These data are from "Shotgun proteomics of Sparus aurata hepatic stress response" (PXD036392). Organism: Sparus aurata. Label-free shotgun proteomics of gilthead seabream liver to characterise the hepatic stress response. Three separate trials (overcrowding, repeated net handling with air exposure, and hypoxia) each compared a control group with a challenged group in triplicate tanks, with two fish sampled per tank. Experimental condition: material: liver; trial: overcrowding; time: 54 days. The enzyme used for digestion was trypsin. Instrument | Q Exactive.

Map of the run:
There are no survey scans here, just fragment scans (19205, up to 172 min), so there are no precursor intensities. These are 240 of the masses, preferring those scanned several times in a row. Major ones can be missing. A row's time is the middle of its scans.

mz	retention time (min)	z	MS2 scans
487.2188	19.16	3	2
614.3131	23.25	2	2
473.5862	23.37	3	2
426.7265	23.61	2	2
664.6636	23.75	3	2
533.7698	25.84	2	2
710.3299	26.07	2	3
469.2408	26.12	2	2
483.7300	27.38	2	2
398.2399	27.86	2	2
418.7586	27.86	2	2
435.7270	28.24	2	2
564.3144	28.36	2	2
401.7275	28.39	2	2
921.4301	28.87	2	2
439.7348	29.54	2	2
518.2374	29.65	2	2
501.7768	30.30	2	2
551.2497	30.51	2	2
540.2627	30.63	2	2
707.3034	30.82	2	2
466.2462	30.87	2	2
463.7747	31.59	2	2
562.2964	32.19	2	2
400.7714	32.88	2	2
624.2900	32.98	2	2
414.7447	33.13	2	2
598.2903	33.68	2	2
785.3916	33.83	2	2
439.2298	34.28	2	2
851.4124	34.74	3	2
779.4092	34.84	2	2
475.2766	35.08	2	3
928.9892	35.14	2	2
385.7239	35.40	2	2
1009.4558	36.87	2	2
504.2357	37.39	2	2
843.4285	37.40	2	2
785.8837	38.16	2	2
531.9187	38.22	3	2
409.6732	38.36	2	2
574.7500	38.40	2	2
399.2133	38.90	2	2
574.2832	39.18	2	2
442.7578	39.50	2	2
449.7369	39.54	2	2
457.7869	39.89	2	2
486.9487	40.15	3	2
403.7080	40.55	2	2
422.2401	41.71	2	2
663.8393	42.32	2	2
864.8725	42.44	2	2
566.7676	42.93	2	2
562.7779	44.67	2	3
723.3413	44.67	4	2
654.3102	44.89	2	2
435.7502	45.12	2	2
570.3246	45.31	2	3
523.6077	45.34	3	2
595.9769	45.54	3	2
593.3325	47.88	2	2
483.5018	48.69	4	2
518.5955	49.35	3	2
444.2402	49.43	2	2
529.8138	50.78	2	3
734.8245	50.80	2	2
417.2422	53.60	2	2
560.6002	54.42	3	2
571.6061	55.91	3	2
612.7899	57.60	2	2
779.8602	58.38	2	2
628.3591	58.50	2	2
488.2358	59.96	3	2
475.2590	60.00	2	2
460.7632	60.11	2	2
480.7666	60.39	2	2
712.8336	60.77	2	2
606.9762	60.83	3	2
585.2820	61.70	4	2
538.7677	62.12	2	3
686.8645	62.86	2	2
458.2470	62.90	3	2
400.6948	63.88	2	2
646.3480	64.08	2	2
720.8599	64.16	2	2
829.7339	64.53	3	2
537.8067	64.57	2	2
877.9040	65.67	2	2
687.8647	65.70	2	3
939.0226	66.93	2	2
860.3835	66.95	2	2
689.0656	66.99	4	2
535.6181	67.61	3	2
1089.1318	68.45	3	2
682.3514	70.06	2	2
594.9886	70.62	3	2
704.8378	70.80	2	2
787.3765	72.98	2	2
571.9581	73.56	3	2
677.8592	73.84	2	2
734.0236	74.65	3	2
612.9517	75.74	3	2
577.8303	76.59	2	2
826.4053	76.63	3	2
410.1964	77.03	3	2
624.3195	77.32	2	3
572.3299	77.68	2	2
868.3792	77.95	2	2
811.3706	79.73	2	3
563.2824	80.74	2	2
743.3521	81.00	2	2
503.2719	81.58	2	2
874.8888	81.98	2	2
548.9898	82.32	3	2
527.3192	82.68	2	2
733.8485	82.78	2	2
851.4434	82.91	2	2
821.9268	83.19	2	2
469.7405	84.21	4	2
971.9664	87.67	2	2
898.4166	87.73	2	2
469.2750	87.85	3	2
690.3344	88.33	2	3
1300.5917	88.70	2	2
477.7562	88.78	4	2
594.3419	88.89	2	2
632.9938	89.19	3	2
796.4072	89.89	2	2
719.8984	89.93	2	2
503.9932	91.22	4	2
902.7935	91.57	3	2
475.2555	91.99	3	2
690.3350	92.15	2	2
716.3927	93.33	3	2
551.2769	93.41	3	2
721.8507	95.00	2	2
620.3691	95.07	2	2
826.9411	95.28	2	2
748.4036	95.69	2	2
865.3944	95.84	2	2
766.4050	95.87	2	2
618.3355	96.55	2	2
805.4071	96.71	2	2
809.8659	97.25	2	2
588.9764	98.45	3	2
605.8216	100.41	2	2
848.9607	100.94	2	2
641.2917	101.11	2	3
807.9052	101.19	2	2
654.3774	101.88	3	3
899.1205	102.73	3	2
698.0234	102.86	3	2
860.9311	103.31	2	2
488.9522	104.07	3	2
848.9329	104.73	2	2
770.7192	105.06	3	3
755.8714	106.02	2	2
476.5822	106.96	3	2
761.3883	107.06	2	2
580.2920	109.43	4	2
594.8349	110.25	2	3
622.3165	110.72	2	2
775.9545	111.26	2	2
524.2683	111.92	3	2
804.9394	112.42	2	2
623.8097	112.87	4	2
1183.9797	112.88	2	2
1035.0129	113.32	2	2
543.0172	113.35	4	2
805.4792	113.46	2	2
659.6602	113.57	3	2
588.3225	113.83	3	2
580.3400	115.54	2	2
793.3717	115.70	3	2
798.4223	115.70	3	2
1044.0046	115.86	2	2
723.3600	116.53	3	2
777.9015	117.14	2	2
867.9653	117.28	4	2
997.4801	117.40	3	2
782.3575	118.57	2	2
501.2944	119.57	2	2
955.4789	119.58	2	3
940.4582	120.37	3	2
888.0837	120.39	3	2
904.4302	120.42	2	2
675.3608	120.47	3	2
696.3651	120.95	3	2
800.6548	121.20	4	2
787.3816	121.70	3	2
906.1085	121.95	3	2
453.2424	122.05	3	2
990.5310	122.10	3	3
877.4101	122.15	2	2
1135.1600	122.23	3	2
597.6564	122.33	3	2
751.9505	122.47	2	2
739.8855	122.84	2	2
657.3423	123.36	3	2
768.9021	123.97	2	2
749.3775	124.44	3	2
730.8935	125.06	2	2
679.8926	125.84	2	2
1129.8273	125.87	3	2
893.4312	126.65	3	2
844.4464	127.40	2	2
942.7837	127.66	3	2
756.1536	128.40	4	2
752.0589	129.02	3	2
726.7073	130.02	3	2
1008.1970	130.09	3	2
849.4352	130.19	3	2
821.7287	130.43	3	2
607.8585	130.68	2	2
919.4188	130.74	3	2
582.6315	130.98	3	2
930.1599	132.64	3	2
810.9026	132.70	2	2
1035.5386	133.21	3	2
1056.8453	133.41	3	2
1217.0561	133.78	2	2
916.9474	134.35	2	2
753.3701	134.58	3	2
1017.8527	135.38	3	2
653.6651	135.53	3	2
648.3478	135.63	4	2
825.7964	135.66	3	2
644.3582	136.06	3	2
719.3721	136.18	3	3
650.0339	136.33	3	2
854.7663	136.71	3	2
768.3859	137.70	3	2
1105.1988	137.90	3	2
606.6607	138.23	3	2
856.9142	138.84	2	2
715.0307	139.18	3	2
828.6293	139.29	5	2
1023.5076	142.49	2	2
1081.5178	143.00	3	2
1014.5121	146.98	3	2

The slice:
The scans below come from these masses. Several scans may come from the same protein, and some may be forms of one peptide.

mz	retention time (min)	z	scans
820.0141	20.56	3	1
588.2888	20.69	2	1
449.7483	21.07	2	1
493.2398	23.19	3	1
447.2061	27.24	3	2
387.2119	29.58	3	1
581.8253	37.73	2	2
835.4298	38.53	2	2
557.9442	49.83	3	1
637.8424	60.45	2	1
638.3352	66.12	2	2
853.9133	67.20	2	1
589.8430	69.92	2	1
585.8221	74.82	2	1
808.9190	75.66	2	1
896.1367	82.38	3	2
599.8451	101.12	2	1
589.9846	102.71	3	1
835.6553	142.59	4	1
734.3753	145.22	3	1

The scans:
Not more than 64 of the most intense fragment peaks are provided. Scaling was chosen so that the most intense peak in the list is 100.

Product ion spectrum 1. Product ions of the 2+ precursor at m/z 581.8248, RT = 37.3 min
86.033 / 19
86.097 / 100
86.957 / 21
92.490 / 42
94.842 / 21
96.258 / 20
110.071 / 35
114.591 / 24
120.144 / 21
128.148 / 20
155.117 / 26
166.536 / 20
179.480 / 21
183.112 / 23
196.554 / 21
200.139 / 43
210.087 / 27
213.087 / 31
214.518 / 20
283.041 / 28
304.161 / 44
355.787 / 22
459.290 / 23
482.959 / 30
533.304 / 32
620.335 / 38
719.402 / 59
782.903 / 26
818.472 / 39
Fragment ions:
- 533.304: y(5)
- 620.335: y(6) +S
- 719.402: y(7) +V
- 818.472: y(8) +V
- 86.097: imm(L/I)
Best match: ASSVVVSGTSIR
Confidence: 0.90
Source protein: Fumarylacetoacetase (FAH, A0A671THB9)

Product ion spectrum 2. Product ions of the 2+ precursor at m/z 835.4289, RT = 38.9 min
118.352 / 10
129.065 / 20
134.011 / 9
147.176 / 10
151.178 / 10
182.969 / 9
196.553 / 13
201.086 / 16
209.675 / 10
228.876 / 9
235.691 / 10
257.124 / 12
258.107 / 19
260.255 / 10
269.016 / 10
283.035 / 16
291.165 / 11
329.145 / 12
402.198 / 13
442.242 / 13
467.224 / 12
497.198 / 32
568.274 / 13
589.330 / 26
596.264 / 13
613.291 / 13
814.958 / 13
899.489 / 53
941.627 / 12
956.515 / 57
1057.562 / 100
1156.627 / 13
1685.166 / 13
Fragment ions:
- 291.165: y(3) +GSK
- 589.330: y(6) +AVQ
- 899.489: y(10)
- 956.515: y(11) +G
- 1057.562: y(12) +T
- 1156.627: y(13) +V
- 129.065: b(2) +GA
- 258.107: b(3) +E
- 329.145: b(4) +A
- 613.291: b(7) +ANV
- 402.198: y(4)-NH3
- 497.198: b(6)-NH3
- 596.264: b(7)-NH3
- 201.086: internal AE
- 257.124: internal AAN
Best match: GAEAANVTGPGGVAVQGSK
Confidence: 0.99
Source protein: Y box binding protein 1 (YBX1, A0A671TKV3)

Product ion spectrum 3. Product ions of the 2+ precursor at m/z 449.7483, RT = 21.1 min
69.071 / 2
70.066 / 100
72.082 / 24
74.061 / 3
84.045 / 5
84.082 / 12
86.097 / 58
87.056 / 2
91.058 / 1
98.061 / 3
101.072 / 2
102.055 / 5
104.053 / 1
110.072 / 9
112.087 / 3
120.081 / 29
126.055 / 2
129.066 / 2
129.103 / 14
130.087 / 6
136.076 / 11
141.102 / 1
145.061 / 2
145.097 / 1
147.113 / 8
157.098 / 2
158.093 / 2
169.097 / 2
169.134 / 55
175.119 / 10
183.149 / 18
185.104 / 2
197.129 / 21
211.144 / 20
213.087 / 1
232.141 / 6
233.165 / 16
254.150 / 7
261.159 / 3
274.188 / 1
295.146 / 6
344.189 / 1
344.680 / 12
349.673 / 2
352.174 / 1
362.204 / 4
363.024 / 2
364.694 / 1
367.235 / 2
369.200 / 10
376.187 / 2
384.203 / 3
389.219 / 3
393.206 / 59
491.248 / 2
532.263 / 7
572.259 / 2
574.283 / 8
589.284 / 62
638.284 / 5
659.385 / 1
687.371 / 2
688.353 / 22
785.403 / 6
Fragment ions:
- 175.119: y(1) +R
- 232.141: y(2) +G
- 369.200: y(3) +H
- 532.263: y(4) +Y
- 589.284: y(5) +G
- 295.146: y(5)++
- 688.353: y(6) +V
- 344.680: y(6)++
- 785.403: y(7) +P
- 393.206: y(7)++
- 211.144: b(2) +LP
- 367.235: b(4) +VG
- 158.093: y(1)-NH3
- 352.174: y(3)-NH3
- 572.259: y(5)-NH3
- 183.149: a(2)
- 129.103: internal VG-CO
- 157.098: internal VG
- 169.134: internal PV-CO
- 197.129: internal PV
- 254.150: internal PVG
- 70.066: imm(P)
- 72.082: imm(V)
- 86.097: imm(L/I)
- 110.072: imm(H)
- 112.087: imm(R-NH3)
- 136.076: imm(Y)
Best match: LPVGYHGR
Confidence: 0.99
Source protein: Fumarylacetoacetase (FAH, A0A671THB9)

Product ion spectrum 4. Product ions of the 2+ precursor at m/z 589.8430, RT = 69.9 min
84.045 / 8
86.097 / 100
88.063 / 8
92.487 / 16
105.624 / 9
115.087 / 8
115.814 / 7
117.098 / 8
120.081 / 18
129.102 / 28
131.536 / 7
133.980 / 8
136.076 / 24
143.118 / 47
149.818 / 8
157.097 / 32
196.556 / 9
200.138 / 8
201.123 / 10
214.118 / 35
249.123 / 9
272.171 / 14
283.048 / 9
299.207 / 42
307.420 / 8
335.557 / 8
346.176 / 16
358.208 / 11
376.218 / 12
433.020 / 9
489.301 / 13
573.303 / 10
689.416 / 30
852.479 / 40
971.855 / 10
Fragment ions:
- 376.218: y(3) +QTK
- 489.301: y(4) +I
- 689.416: y(6) +TV
- 852.479: y(7) +Y
- 157.097: b(2) +VG
- 214.118: b(3) +G
- 358.208: y(3)-H2O
- 573.303: b(6)-H2O
- 129.102: a(2)
- 201.123: internal TV
- 84.045: imm(Q-NH3)
- 86.097: imm(L/I)
- 136.076: imm(Y)
Best match: VGGIYTVIQTK
Confidence: 0.99
Source protein: Glycogen [starch] synthase (GYS2, A0A671V7A9)

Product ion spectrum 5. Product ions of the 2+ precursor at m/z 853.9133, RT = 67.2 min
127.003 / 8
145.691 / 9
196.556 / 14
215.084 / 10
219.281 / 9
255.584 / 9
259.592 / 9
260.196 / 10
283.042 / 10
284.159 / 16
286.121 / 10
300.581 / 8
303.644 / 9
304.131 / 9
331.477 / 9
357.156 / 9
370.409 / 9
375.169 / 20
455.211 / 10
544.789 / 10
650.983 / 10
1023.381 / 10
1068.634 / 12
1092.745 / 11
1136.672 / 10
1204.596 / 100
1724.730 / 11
Fragment ions:
- 1204.596: y(11)
- 304.131: b(3) +MTA
- 375.169: b(4) +A
- 215.084: b(2)-H2O
- 286.121: b(3)-H2O
- 357.156: b(4)-H2O
Best match: MTAAQPSETTVGNMIR
Confidence: 0.60
Source protein: Translation initiation factor eIF2B subunit beta (EIF2B2, A0A671UZA7), if the peptide is right

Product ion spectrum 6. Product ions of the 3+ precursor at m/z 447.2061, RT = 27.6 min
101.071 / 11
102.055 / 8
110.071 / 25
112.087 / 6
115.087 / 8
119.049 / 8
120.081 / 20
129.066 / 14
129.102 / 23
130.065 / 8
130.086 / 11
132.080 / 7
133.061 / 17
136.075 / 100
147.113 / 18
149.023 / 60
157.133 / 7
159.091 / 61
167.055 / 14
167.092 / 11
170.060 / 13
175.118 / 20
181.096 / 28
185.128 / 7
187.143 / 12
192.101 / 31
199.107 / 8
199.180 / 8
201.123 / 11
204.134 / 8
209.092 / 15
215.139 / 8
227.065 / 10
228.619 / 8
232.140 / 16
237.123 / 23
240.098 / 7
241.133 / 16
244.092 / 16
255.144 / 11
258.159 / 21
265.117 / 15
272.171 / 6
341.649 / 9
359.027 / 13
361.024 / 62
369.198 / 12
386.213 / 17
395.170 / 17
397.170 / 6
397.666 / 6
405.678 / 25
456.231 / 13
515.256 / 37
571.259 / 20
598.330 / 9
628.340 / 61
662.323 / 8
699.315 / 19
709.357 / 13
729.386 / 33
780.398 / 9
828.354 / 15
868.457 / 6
Fragment ions:
- 175.118: y(1) +R
- 232.140: y(2) +G
- 369.198: y(3) +H
- 456.231: y(4) +S
- 228.619: y(4)++
- 571.259: y(5) +D
- 699.315: y(6) +Q
- 828.354: y(7) +E
- 341.649: y(6)-NH3++
- 405.678: y(7)-H2O++
- 209.092: b(2)-H2O
- 395.170: b(3)-H2O
- 102.055: a(1)
- 199.107: a(2)
- 101.071: imm(Q)
- 110.071: imm(H)
- 112.087: imm(R-NH3)
- 159.091: imm(W)
Best match: EPWVEQDSHGR
Confidence: 0.99
Source protein: 4-hydroxyphenylpyruvate dioxygenase (hpda, A0A671TRB6)

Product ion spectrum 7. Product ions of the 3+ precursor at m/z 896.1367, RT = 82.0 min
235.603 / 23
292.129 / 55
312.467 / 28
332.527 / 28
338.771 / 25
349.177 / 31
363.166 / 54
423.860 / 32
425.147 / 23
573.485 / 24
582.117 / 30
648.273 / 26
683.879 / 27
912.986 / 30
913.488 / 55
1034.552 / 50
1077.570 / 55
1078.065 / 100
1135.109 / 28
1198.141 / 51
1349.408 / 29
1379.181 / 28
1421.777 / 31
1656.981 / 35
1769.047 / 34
Fragment ions:
- 683.879: y(12)++
- 912.986: y(17)++
- 1077.570: y(20)++ +SEL
- 1198.141: y(23)++ +AAV
- 292.129: b(2) +YQ
- 363.166: b(3) +A
- 913.488: y(17)++ iso1
- 1078.065: y(20)++ iso1
Best match: YQAAVSELGTTQAPPTQAYRPPALR
Confidence: 0.60
Source protein: Eukaryotic translation initiation factor 2A (EIF2A, A0A671TG11), if the peptide is right

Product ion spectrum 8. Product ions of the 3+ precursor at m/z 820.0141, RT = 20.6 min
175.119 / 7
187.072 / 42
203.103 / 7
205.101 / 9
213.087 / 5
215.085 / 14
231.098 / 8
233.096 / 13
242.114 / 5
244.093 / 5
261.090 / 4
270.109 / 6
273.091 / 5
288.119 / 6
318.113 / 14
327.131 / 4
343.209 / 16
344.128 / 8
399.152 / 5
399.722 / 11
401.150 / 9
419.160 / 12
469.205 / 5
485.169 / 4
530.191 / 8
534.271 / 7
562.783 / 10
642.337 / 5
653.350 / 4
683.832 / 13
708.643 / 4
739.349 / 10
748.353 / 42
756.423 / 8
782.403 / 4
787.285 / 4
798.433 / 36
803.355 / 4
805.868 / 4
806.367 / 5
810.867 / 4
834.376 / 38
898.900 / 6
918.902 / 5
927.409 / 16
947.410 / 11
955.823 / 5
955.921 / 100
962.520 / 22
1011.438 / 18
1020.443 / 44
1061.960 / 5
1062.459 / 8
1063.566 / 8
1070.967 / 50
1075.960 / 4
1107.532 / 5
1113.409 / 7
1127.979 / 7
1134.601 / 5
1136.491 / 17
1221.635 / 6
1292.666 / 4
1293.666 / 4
Fragment ions:
- 175.119: y(1) +R
- 343.209: y(3) +PA
- 798.433: y(7)
- 399.722: y(7)++
- 534.271: y(10)++ +GPD
- 562.783: y(11)++ +G
- 683.832: y(13)++ +NQ
- 748.353: y(14)++ +E
- 805.868: y(15)++ +D
- 834.376: y(16)++ +G
- 898.900: y(17)++ +E
- 927.409: y(18)++ +G
- 955.921: y(19)++ +G
- 1020.443: y(20)++ +E
- 1070.967: y(21)++ +T
- 1136.491: y(22)++ +M
- 187.072: b(2) +GE
- 318.113: b(3) +M
- 419.160: b(4) +T
- 653.350: y(6)-NH3
- 1107.532: y(11)-NH3
- 739.349: y(14)-H2O++
- 918.902: y(18)-NH3++
- 947.410: y(19)-NH3++
- 1011.438: y(20)-H2O++
- 1061.960: y(21)-H2O++
- 1062.459: y(21)-NH3++
- 1127.979: y(22)-NH3++
- 401.150: b(4)-H2O
- 530.191: b(5)-H2O
- 203.103: internal TE-CO
- 205.101: internal MT-CO
- 213.087: internal PD
- 215.085: internal MT-H2O
- 231.098: internal TE
- 233.096: internal MT
- 244.093: internal EN
- 261.090: internal EM
- 270.109: internal GPD
- 288.119: internal TEG
- 327.131: internal GGPD
- 806.367: y(15)++ iso1
Best match: GEMTEGGEGDENQGGPDQGNRPAR
Confidence: 0.99
Source protein: a variant or close relative of Y box binding protein 1 (YBX1, A0A671TKV3)

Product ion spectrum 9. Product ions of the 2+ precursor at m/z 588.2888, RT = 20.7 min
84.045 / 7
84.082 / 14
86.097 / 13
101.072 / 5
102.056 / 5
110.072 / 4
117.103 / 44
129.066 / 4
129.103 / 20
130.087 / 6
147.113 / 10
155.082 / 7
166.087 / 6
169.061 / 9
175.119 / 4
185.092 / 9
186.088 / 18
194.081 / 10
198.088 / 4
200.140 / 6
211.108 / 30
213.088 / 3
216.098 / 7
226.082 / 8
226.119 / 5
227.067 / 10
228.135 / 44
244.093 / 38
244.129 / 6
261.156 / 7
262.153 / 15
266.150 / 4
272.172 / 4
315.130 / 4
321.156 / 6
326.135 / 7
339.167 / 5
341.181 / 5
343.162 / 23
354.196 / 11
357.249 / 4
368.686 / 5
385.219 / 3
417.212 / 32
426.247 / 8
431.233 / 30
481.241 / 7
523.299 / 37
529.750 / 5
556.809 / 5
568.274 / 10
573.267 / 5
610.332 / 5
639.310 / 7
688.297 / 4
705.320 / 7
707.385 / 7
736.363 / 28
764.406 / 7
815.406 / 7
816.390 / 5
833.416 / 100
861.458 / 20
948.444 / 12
Fragment ions:
- 147.113: y(1) +K
- 261.156: y(2) +N
- 481.241: y(4) +GY
- 568.274: y(5) +S
- 639.310: y(6) +A
- 736.363: y(7) +P
- 368.686: y(7)++
- 833.416: y(8) +P
- 417.212: y(8)++
- 948.444: y(9) +D
- 228.135: b(2) +VQ
- 343.162: b(3) +D
- 129.103: y(1)-H2O
- 130.087: y(1)-NH3
- 244.129: y(2)-NH3
- 815.406: y(8)-H2O
- 816.390: y(8)-NH3
- 529.750: y(10)-H2O++
- 211.108: b(2)-NH3
- 326.135: b(3)-NH3
- 200.140: a(2)
- 185.092: internal DP-CO
- 198.088: internal ASG-H2O
- 213.088: internal DP
- 216.098: internal ASG
- 244.093: internal QD
- 266.150: internal PPA
- 573.267: internal PPASGY
- 84.045: imm(Q-NH3)
- 84.082: imm(K-NH3)
- 101.072: imm(Q)
Best match: VQDPPASGYNK
Confidence: 0.99
Source protein: Transferrin receptor protein 1 (LOC115573414, A0A671UQF5)

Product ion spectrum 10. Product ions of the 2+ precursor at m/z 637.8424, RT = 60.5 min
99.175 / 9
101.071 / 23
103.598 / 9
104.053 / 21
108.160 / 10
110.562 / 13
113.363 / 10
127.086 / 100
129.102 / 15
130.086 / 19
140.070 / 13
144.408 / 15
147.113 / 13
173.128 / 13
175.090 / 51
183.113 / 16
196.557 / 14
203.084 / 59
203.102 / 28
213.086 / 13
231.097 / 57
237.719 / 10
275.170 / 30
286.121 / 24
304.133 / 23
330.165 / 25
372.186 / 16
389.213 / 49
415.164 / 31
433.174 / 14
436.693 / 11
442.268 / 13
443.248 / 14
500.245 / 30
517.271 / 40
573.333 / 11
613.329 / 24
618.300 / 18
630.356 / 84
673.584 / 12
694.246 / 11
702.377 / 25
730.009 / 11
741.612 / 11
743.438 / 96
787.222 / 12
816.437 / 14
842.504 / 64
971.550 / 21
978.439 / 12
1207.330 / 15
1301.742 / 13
Fragment ions:
- 147.113: y(1) +K
- 275.170: y(3) +GA
- 389.213: y(4) +N
- 517.271: y(5) +Q
- 630.356: y(6) +L
- 743.438: y(7) +L
- 842.504: y(8) +V
- 971.550: y(9) +E
- 203.084: b(2) +AM
- 304.133: b(3) +T
- 433.174: b(4) +E
- 129.102: y(1)-H2O
- 130.086: y(1)-NH3
- 372.186: y(4)-NH3
- 500.245: y(5)-NH3
- 613.329: y(6)-NH3
- 286.121: b(3)-H2O
- 415.164: b(4)-H2O
- 175.090: a(2)
- 203.102: internal TE-CO
- 213.086: internal TE-H2O
- 231.097: internal TE
- 330.165: internal TEV
- 443.248: internal TEVL
- 101.071: imm(Q)
- 104.053: imm(M)
Best match: AMTEVLLQNGAK
Confidence: 0.99
Source protein: 15-hydroxyprostaglandin dehydrogenase [NAD(+)] (zgc:56585, A0A671YDM0)

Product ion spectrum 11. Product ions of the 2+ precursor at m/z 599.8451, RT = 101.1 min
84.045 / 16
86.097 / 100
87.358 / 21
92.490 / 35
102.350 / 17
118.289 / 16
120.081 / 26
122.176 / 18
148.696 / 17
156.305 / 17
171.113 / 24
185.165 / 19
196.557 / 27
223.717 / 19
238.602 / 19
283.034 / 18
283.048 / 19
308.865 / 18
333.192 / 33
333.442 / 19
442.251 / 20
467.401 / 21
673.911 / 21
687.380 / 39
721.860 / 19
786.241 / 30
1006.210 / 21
Fragment ions:
- 333.192: y(2) +WK
- 687.380: y(6)
- 171.113: b(2) +LG
- 84.045: imm(E-H2O)
- 86.097: imm(L/I)
Best match: LGEIVSPGLWK
Confidence: 0.90
Source protein: Complement C3-like (LOC115582874, A0A671YQN5)

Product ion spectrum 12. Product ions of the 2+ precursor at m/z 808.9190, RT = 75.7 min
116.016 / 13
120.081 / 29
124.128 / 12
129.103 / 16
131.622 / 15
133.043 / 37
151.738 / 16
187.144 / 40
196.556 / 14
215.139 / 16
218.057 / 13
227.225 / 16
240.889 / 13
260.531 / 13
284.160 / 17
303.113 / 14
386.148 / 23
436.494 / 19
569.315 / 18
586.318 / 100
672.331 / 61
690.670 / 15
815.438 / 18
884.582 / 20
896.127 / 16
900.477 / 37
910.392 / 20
Fragment ions:
- 586.318: y(6)
- 900.477: y(9) +NSL
- 215.139: b(2) +TL
- 129.103: y(1)-H2O
- 187.144: a(2)
- 303.113: internal C(cam)AA
- 133.043: imm(C(cam))
Best match: TLC(cam)AATVNSLPGGIDK
Confidence: 0.60
Source protein: Complement C3-like (LOC115582874, A0A671YQN5), if the peptide is right

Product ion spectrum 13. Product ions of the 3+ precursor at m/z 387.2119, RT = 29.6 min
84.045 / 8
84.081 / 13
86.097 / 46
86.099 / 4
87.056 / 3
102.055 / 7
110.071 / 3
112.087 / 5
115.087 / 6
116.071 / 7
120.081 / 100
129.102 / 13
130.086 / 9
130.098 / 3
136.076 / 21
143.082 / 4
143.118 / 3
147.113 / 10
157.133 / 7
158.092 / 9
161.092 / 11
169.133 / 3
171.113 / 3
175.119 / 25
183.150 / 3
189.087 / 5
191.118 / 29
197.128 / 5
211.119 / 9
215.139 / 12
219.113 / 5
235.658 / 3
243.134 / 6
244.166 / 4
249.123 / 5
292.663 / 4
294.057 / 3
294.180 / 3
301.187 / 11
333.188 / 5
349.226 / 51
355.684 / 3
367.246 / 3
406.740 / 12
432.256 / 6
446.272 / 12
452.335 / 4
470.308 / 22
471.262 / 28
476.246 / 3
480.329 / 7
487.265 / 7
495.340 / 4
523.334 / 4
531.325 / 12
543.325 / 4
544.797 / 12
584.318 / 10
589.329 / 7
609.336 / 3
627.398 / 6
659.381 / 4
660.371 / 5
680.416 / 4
Fragment ions:
- 175.119: y(1) +R
- 470.308: y(4) +PVV
- 235.658: y(4)++
- 349.226: y(6)++ +AR
- 406.740: y(7)++ +D
- 471.262: y(8)++ +E
- 544.797: y(9)++ +F
- 219.113: b(2) +AF
- 158.092: y(1)-NH3
- 680.416: y(6)-NH3
- 191.118: a(2)
- 169.133: internal PV-CO
- 197.128: internal PV
- 84.045: imm(E-H2O)
- 102.055: imm(E)
- 112.087: imm(R-NH3)
- 120.081: imm(F)
Best match: AFEDARPVVR
Confidence: 0.99
Source protein: Complement C3-like (LOC115582874, A0A671YQN5)

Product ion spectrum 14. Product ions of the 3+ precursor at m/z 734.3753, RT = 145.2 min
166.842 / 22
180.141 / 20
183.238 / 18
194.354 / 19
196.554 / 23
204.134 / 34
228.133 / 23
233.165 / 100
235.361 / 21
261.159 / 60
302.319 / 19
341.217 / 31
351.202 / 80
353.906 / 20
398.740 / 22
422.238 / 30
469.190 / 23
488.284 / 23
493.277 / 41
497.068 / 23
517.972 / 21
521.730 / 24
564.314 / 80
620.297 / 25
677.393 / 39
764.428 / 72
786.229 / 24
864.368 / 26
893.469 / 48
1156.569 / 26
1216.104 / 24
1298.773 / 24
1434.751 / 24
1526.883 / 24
Fragment ions:
- 204.134: y(2) +GK
- 351.202: y(3) +F
- 422.238: y(4) +A
- 493.277: y(5) +A
- 564.314: y(6) +A
- 677.393: y(7) +L
- 764.428: y(8) +S
- 893.469: y(9) +E
- 261.159: b(2) +LF
- 488.284: b(5) +IGG
- 233.165: a(2)
- 228.133: internal IGG
- 341.217: internal IGGL
Best match: LFIGGLSFETNEESLAAAFGK
Confidence: 0.99
Source protein: Cold inducible RNA binding protein a (cirbpa, A0A671WTP3)

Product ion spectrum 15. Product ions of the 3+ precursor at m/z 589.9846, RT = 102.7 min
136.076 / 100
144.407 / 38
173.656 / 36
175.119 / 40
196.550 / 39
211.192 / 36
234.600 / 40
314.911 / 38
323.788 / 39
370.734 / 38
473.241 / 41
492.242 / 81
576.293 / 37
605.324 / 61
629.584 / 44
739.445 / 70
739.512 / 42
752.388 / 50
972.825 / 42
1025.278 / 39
Fragment ions:
- 175.119: y(1) +R
- 492.242: y(4) +STE
- 605.324: y(5) +I
- 752.388: y(6) +F
- 739.445: b(6)
- 136.076: imm(Y)
Best match: LNREILYNFISTER
Confidence: 0.90
Source protein: Complement C3-like (LOC115582874, A0A671YQN5)

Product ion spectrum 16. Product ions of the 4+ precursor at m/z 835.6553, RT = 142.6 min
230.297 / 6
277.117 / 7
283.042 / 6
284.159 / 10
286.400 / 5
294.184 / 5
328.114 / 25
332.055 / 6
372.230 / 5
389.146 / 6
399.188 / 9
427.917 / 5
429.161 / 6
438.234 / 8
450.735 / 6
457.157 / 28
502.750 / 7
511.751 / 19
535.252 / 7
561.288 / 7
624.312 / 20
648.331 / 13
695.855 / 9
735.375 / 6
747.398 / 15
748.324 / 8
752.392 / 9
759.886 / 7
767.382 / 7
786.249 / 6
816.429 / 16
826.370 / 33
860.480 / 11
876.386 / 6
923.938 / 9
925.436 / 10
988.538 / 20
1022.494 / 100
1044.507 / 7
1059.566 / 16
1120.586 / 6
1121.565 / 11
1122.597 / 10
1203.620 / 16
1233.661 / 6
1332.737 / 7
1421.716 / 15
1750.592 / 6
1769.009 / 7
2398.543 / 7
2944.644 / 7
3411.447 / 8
Fragment ions:
- 438.234: y(3) +YQK
- 624.312: y(4) +W
- 826.370: y(6) +SD
- 925.436: y(7) +V
- 1022.494: y(8) +P
- 511.751: y(8)++
- 1121.565: y(9) +V
- 561.288: y(9)++
- 1233.661: b(12)
- 1332.737: b(13) +V
- 752.392: b(15)++ +GN
- 816.429: b(16)++ +Q
- 1044.507: b(20)++
- 502.750: y(8)-H2O++
- 284.159: internal PVS
- 328.114: internal PDD
- 389.146: internal SDW
- 399.188: internal PVSD
- 457.157: internal PDDE
- 748.324: internal PVSDWY
Best match: LPPGGLSFIDHVVGNQPDDEMVPVSDWYQK
Confidence: 0.90
Source protein: 4-hydroxyphenylpyruvate dioxygenase (hpda, A0A671TRB6)

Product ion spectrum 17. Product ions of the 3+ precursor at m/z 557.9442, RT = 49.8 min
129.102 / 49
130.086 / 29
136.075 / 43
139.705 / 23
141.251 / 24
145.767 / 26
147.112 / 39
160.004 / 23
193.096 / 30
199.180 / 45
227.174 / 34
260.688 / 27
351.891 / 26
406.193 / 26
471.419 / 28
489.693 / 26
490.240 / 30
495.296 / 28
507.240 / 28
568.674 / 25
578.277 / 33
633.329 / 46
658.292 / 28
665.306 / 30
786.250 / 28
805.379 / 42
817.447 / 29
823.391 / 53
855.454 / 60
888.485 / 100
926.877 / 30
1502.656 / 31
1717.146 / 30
Fragment ions:
- 147.112: y(1) +K
- 406.193: y(4) +SGD
- 507.240: y(5) +T
- 578.277: y(6) +A
- 665.306: y(7) +S
- 823.391: b(7)
- 129.102: y(1)-H2O
- 130.086: y(1)-NH3
- 490.240: b(4)-H2O
- 805.379: b(7)-H2O
Best match: ELQHSLDLASATSGDK
Confidence: 0.90
Source protein: WD repeat-containing protein 44 (WDR44, A0A671YKR7)

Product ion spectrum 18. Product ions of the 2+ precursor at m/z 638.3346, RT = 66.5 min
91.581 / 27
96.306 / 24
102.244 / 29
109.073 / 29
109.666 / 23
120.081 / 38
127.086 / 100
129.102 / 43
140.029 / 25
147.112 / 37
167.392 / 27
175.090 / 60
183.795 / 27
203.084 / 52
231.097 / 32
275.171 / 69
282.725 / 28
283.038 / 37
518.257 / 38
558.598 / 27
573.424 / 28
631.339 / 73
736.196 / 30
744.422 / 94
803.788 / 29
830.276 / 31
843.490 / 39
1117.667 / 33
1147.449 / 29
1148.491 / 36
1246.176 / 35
Compared with scan 10, this peptide measures about 0.98 Da heavier. The peaks in common include scan 10's b(2), y(1) and y(3). Moved by the same mass: scan 10's y(5) to 518.257, y(6) to 631.339, y(7) to 744.422, y(8) to 843.490.
Fragment ions:
- 147.112: y(1) +K
- 275.171: y(3) +GA
- 518.257: y(5) +QN(deam)
- 631.339: y(6) +L
- 744.422: y(7) +L
- 843.490: y(8) +V
- 203.084: b(2) +AM
- 129.102: y(1)-H2O
- 175.090: a(2)
Best match: AMTEVLLQN(deam)GAK
Confidence: 0.99
Source protein: 15-hydroxyprostaglandin dehydrogenase [NAD(+)] (zgc:56585, A0A671YDM0)

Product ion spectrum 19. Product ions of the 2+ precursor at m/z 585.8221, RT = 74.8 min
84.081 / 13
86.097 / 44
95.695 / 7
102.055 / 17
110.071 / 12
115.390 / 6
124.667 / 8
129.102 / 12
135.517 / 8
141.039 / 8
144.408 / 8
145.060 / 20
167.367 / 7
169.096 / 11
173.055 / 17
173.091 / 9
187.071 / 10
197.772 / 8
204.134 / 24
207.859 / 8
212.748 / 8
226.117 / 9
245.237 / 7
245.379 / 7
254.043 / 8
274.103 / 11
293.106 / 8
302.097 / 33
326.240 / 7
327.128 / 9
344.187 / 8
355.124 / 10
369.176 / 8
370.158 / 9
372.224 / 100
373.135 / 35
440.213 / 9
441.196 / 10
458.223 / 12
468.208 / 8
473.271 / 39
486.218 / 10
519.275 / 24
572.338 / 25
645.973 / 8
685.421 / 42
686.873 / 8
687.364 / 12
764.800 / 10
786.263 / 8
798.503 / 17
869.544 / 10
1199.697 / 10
Fragment ions:
- 204.134: y(2) +GK
- 372.224: y(4) +PA
- 473.271: y(5) +T
- 572.338: y(6) +V
- 685.421: y(7) +L
- 798.503: y(8) +L
- 869.544: y(9) +A
- 173.055: b(2) +N(deam)G
- 302.097: b(3) +E
- 373.135: b(4) +A
- 486.218: b(5) +L
- 129.102: y(1)-H2O
- 355.124: b(4)-H2O
- 468.208: b(5)-H2O
- 145.060: a(2)
- 274.103: a(3)
- 458.223: a(5)
- 169.096: internal PA
- 187.071: internal GE
- 226.117: internal PAG
- 84.081: imm(K-NH3)
- 86.097: imm(L/I)
- 102.055: imm(E)
Best match: N(deam)GEALLVTPAGK
Confidence: 0.98
Source protein: 15-hydroxyprostaglandin dehydrogenase [NAD(+)] (zgc:56585, A0A671YDM0)

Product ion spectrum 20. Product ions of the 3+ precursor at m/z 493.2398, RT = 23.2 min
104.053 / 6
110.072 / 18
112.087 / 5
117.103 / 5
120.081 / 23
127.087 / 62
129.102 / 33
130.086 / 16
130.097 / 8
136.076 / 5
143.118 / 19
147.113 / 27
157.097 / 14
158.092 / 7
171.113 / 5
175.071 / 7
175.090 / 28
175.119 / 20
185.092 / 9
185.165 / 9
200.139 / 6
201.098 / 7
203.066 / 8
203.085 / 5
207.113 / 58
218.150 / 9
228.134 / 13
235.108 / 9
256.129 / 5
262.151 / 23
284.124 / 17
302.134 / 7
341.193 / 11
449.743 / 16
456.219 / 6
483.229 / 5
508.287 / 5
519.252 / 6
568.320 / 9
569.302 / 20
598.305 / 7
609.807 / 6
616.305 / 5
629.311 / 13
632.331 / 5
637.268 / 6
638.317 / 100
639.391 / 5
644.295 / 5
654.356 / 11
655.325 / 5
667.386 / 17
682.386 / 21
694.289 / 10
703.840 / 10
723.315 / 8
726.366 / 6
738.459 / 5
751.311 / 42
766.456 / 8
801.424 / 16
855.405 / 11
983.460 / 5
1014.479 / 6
Fragment ions:
- 175.119: y(1) +R
- 262.151: y(2) +S
- 519.252: y(4) +QE
- 632.331: y(5) +L
- 609.807: y(10)++
- 638.317: y(11)++ +G
- 703.840: y(12)++ +M
- 203.085: b(2) +AM
- 158.092: y(1)-NH3
- 629.311: y(11)-H2O++
- 175.090: a(2)
- 104.053: imm(M)
- 112.087: imm(R-NH3)
Best match: AMGTAREELQESR
Confidence: 0.99
Source protein: Lamin B2 (LMNB2, A0A671Y0Q6)
Looks chimeric with: DSVIIDGHK (2+, m/z 492.26): y(1) 147.113, b(2) 203.066, b(3) 302.134, y(3) 341.193, y(4) 456.219, y(5) 569.302, y(6) 682.386

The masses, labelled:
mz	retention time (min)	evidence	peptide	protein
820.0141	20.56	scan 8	GEMTEGGEGDENQGGPDQGNRPAR	a variant or close relative of YBX1
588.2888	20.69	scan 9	VQDPPASGYNK	Transferrin receptor protein 1 (A0A671UQF5)
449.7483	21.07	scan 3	LPVGYHGR	FAH
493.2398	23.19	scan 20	AMGTAREELQESR	LMNB2
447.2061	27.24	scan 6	EPWVEQDSHGR	hpda
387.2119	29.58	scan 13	AFEDARPVVR	Complement C3-like (A0A671YQN5)
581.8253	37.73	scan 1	ASSVVVSGTSIR	FAH
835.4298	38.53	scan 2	GAEAANVTGPGGVAVQGSK	YBX1
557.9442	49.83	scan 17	ELQHSLDLASATSGDK	WDR44
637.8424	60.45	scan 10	AMTEVLLQNGAK	15-hydroxyprostaglandin dehydrogenase [NAD(+)] (A0A671YDM0)
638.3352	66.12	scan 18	AMTEVLLQN(deam)GAK	15-hydroxyprostaglandin dehydrogenase [NAD(+)] (A0A671YDM0)
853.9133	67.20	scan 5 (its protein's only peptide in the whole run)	MTAAQPSETTVGNMIR (uncertain)	EIF2B2, if the peptide is right (rests on one peptide)
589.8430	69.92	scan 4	VGGIYTVIQTK	GYS2
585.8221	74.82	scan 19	N(deam)GEALLVTPAGK	15-hydroxyprostaglandin dehydrogenase [NAD(+)] (A0A671YDM0)
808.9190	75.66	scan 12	TLC(cam)AATVNSLPGGIDK (uncertain)	Complement C3-like (A0A671YQN5), if the peptide is right
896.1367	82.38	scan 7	YQAAVSELGTTQAPPTQAYRPPALR (uncertain)	EIF2A, if the peptide is right
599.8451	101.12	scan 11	LGEIVSPGLWK	Complement C3-like (A0A671YQN5)
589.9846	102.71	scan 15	LNREILYNFISTER	Complement C3-like (A0A671YQN5)
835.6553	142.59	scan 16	LPPGGLSFIDHVVGNQPDDEMVPVSDWYQK	hpda
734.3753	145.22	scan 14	LFIGGLSFETNEESLAAAFGK	cirbpa

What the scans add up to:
- Scans 1 and 3: 2 peptides of Fumarylacetoacetase (FAH, A0A671THB9). These scans cover residues 155-174 of its 418 residues.
- Scans 2 and 8: 2 peptides of Y box binding protein 1 (YBX1, A0A671TKV3) or of its close relatives.
- Scans 6 and 16: 2 peptides of 4-hydroxyphenylpyruvate dioxygenase (hpda, A0A671TRB6). These scans cover residues 120-130 and 174-203 of its 395 residues.
- Scans 10, 18 and 19: 2 peptides of 15-hydroxyprostaglandin dehydrogenase [NAD(+)] (zgc:56585, A0A671YDM0). These scans cover residues 81-92 and 298-309 of its 318 residues.
- Scans 11, 13 and 15: 3 peptides of Complement C3-like (LOC115582874, A0A671YQN5). These scans cover residues 202-212, 1199-1212 and 1240-1249 of its 1660 residues. Scan 12 may belong here too.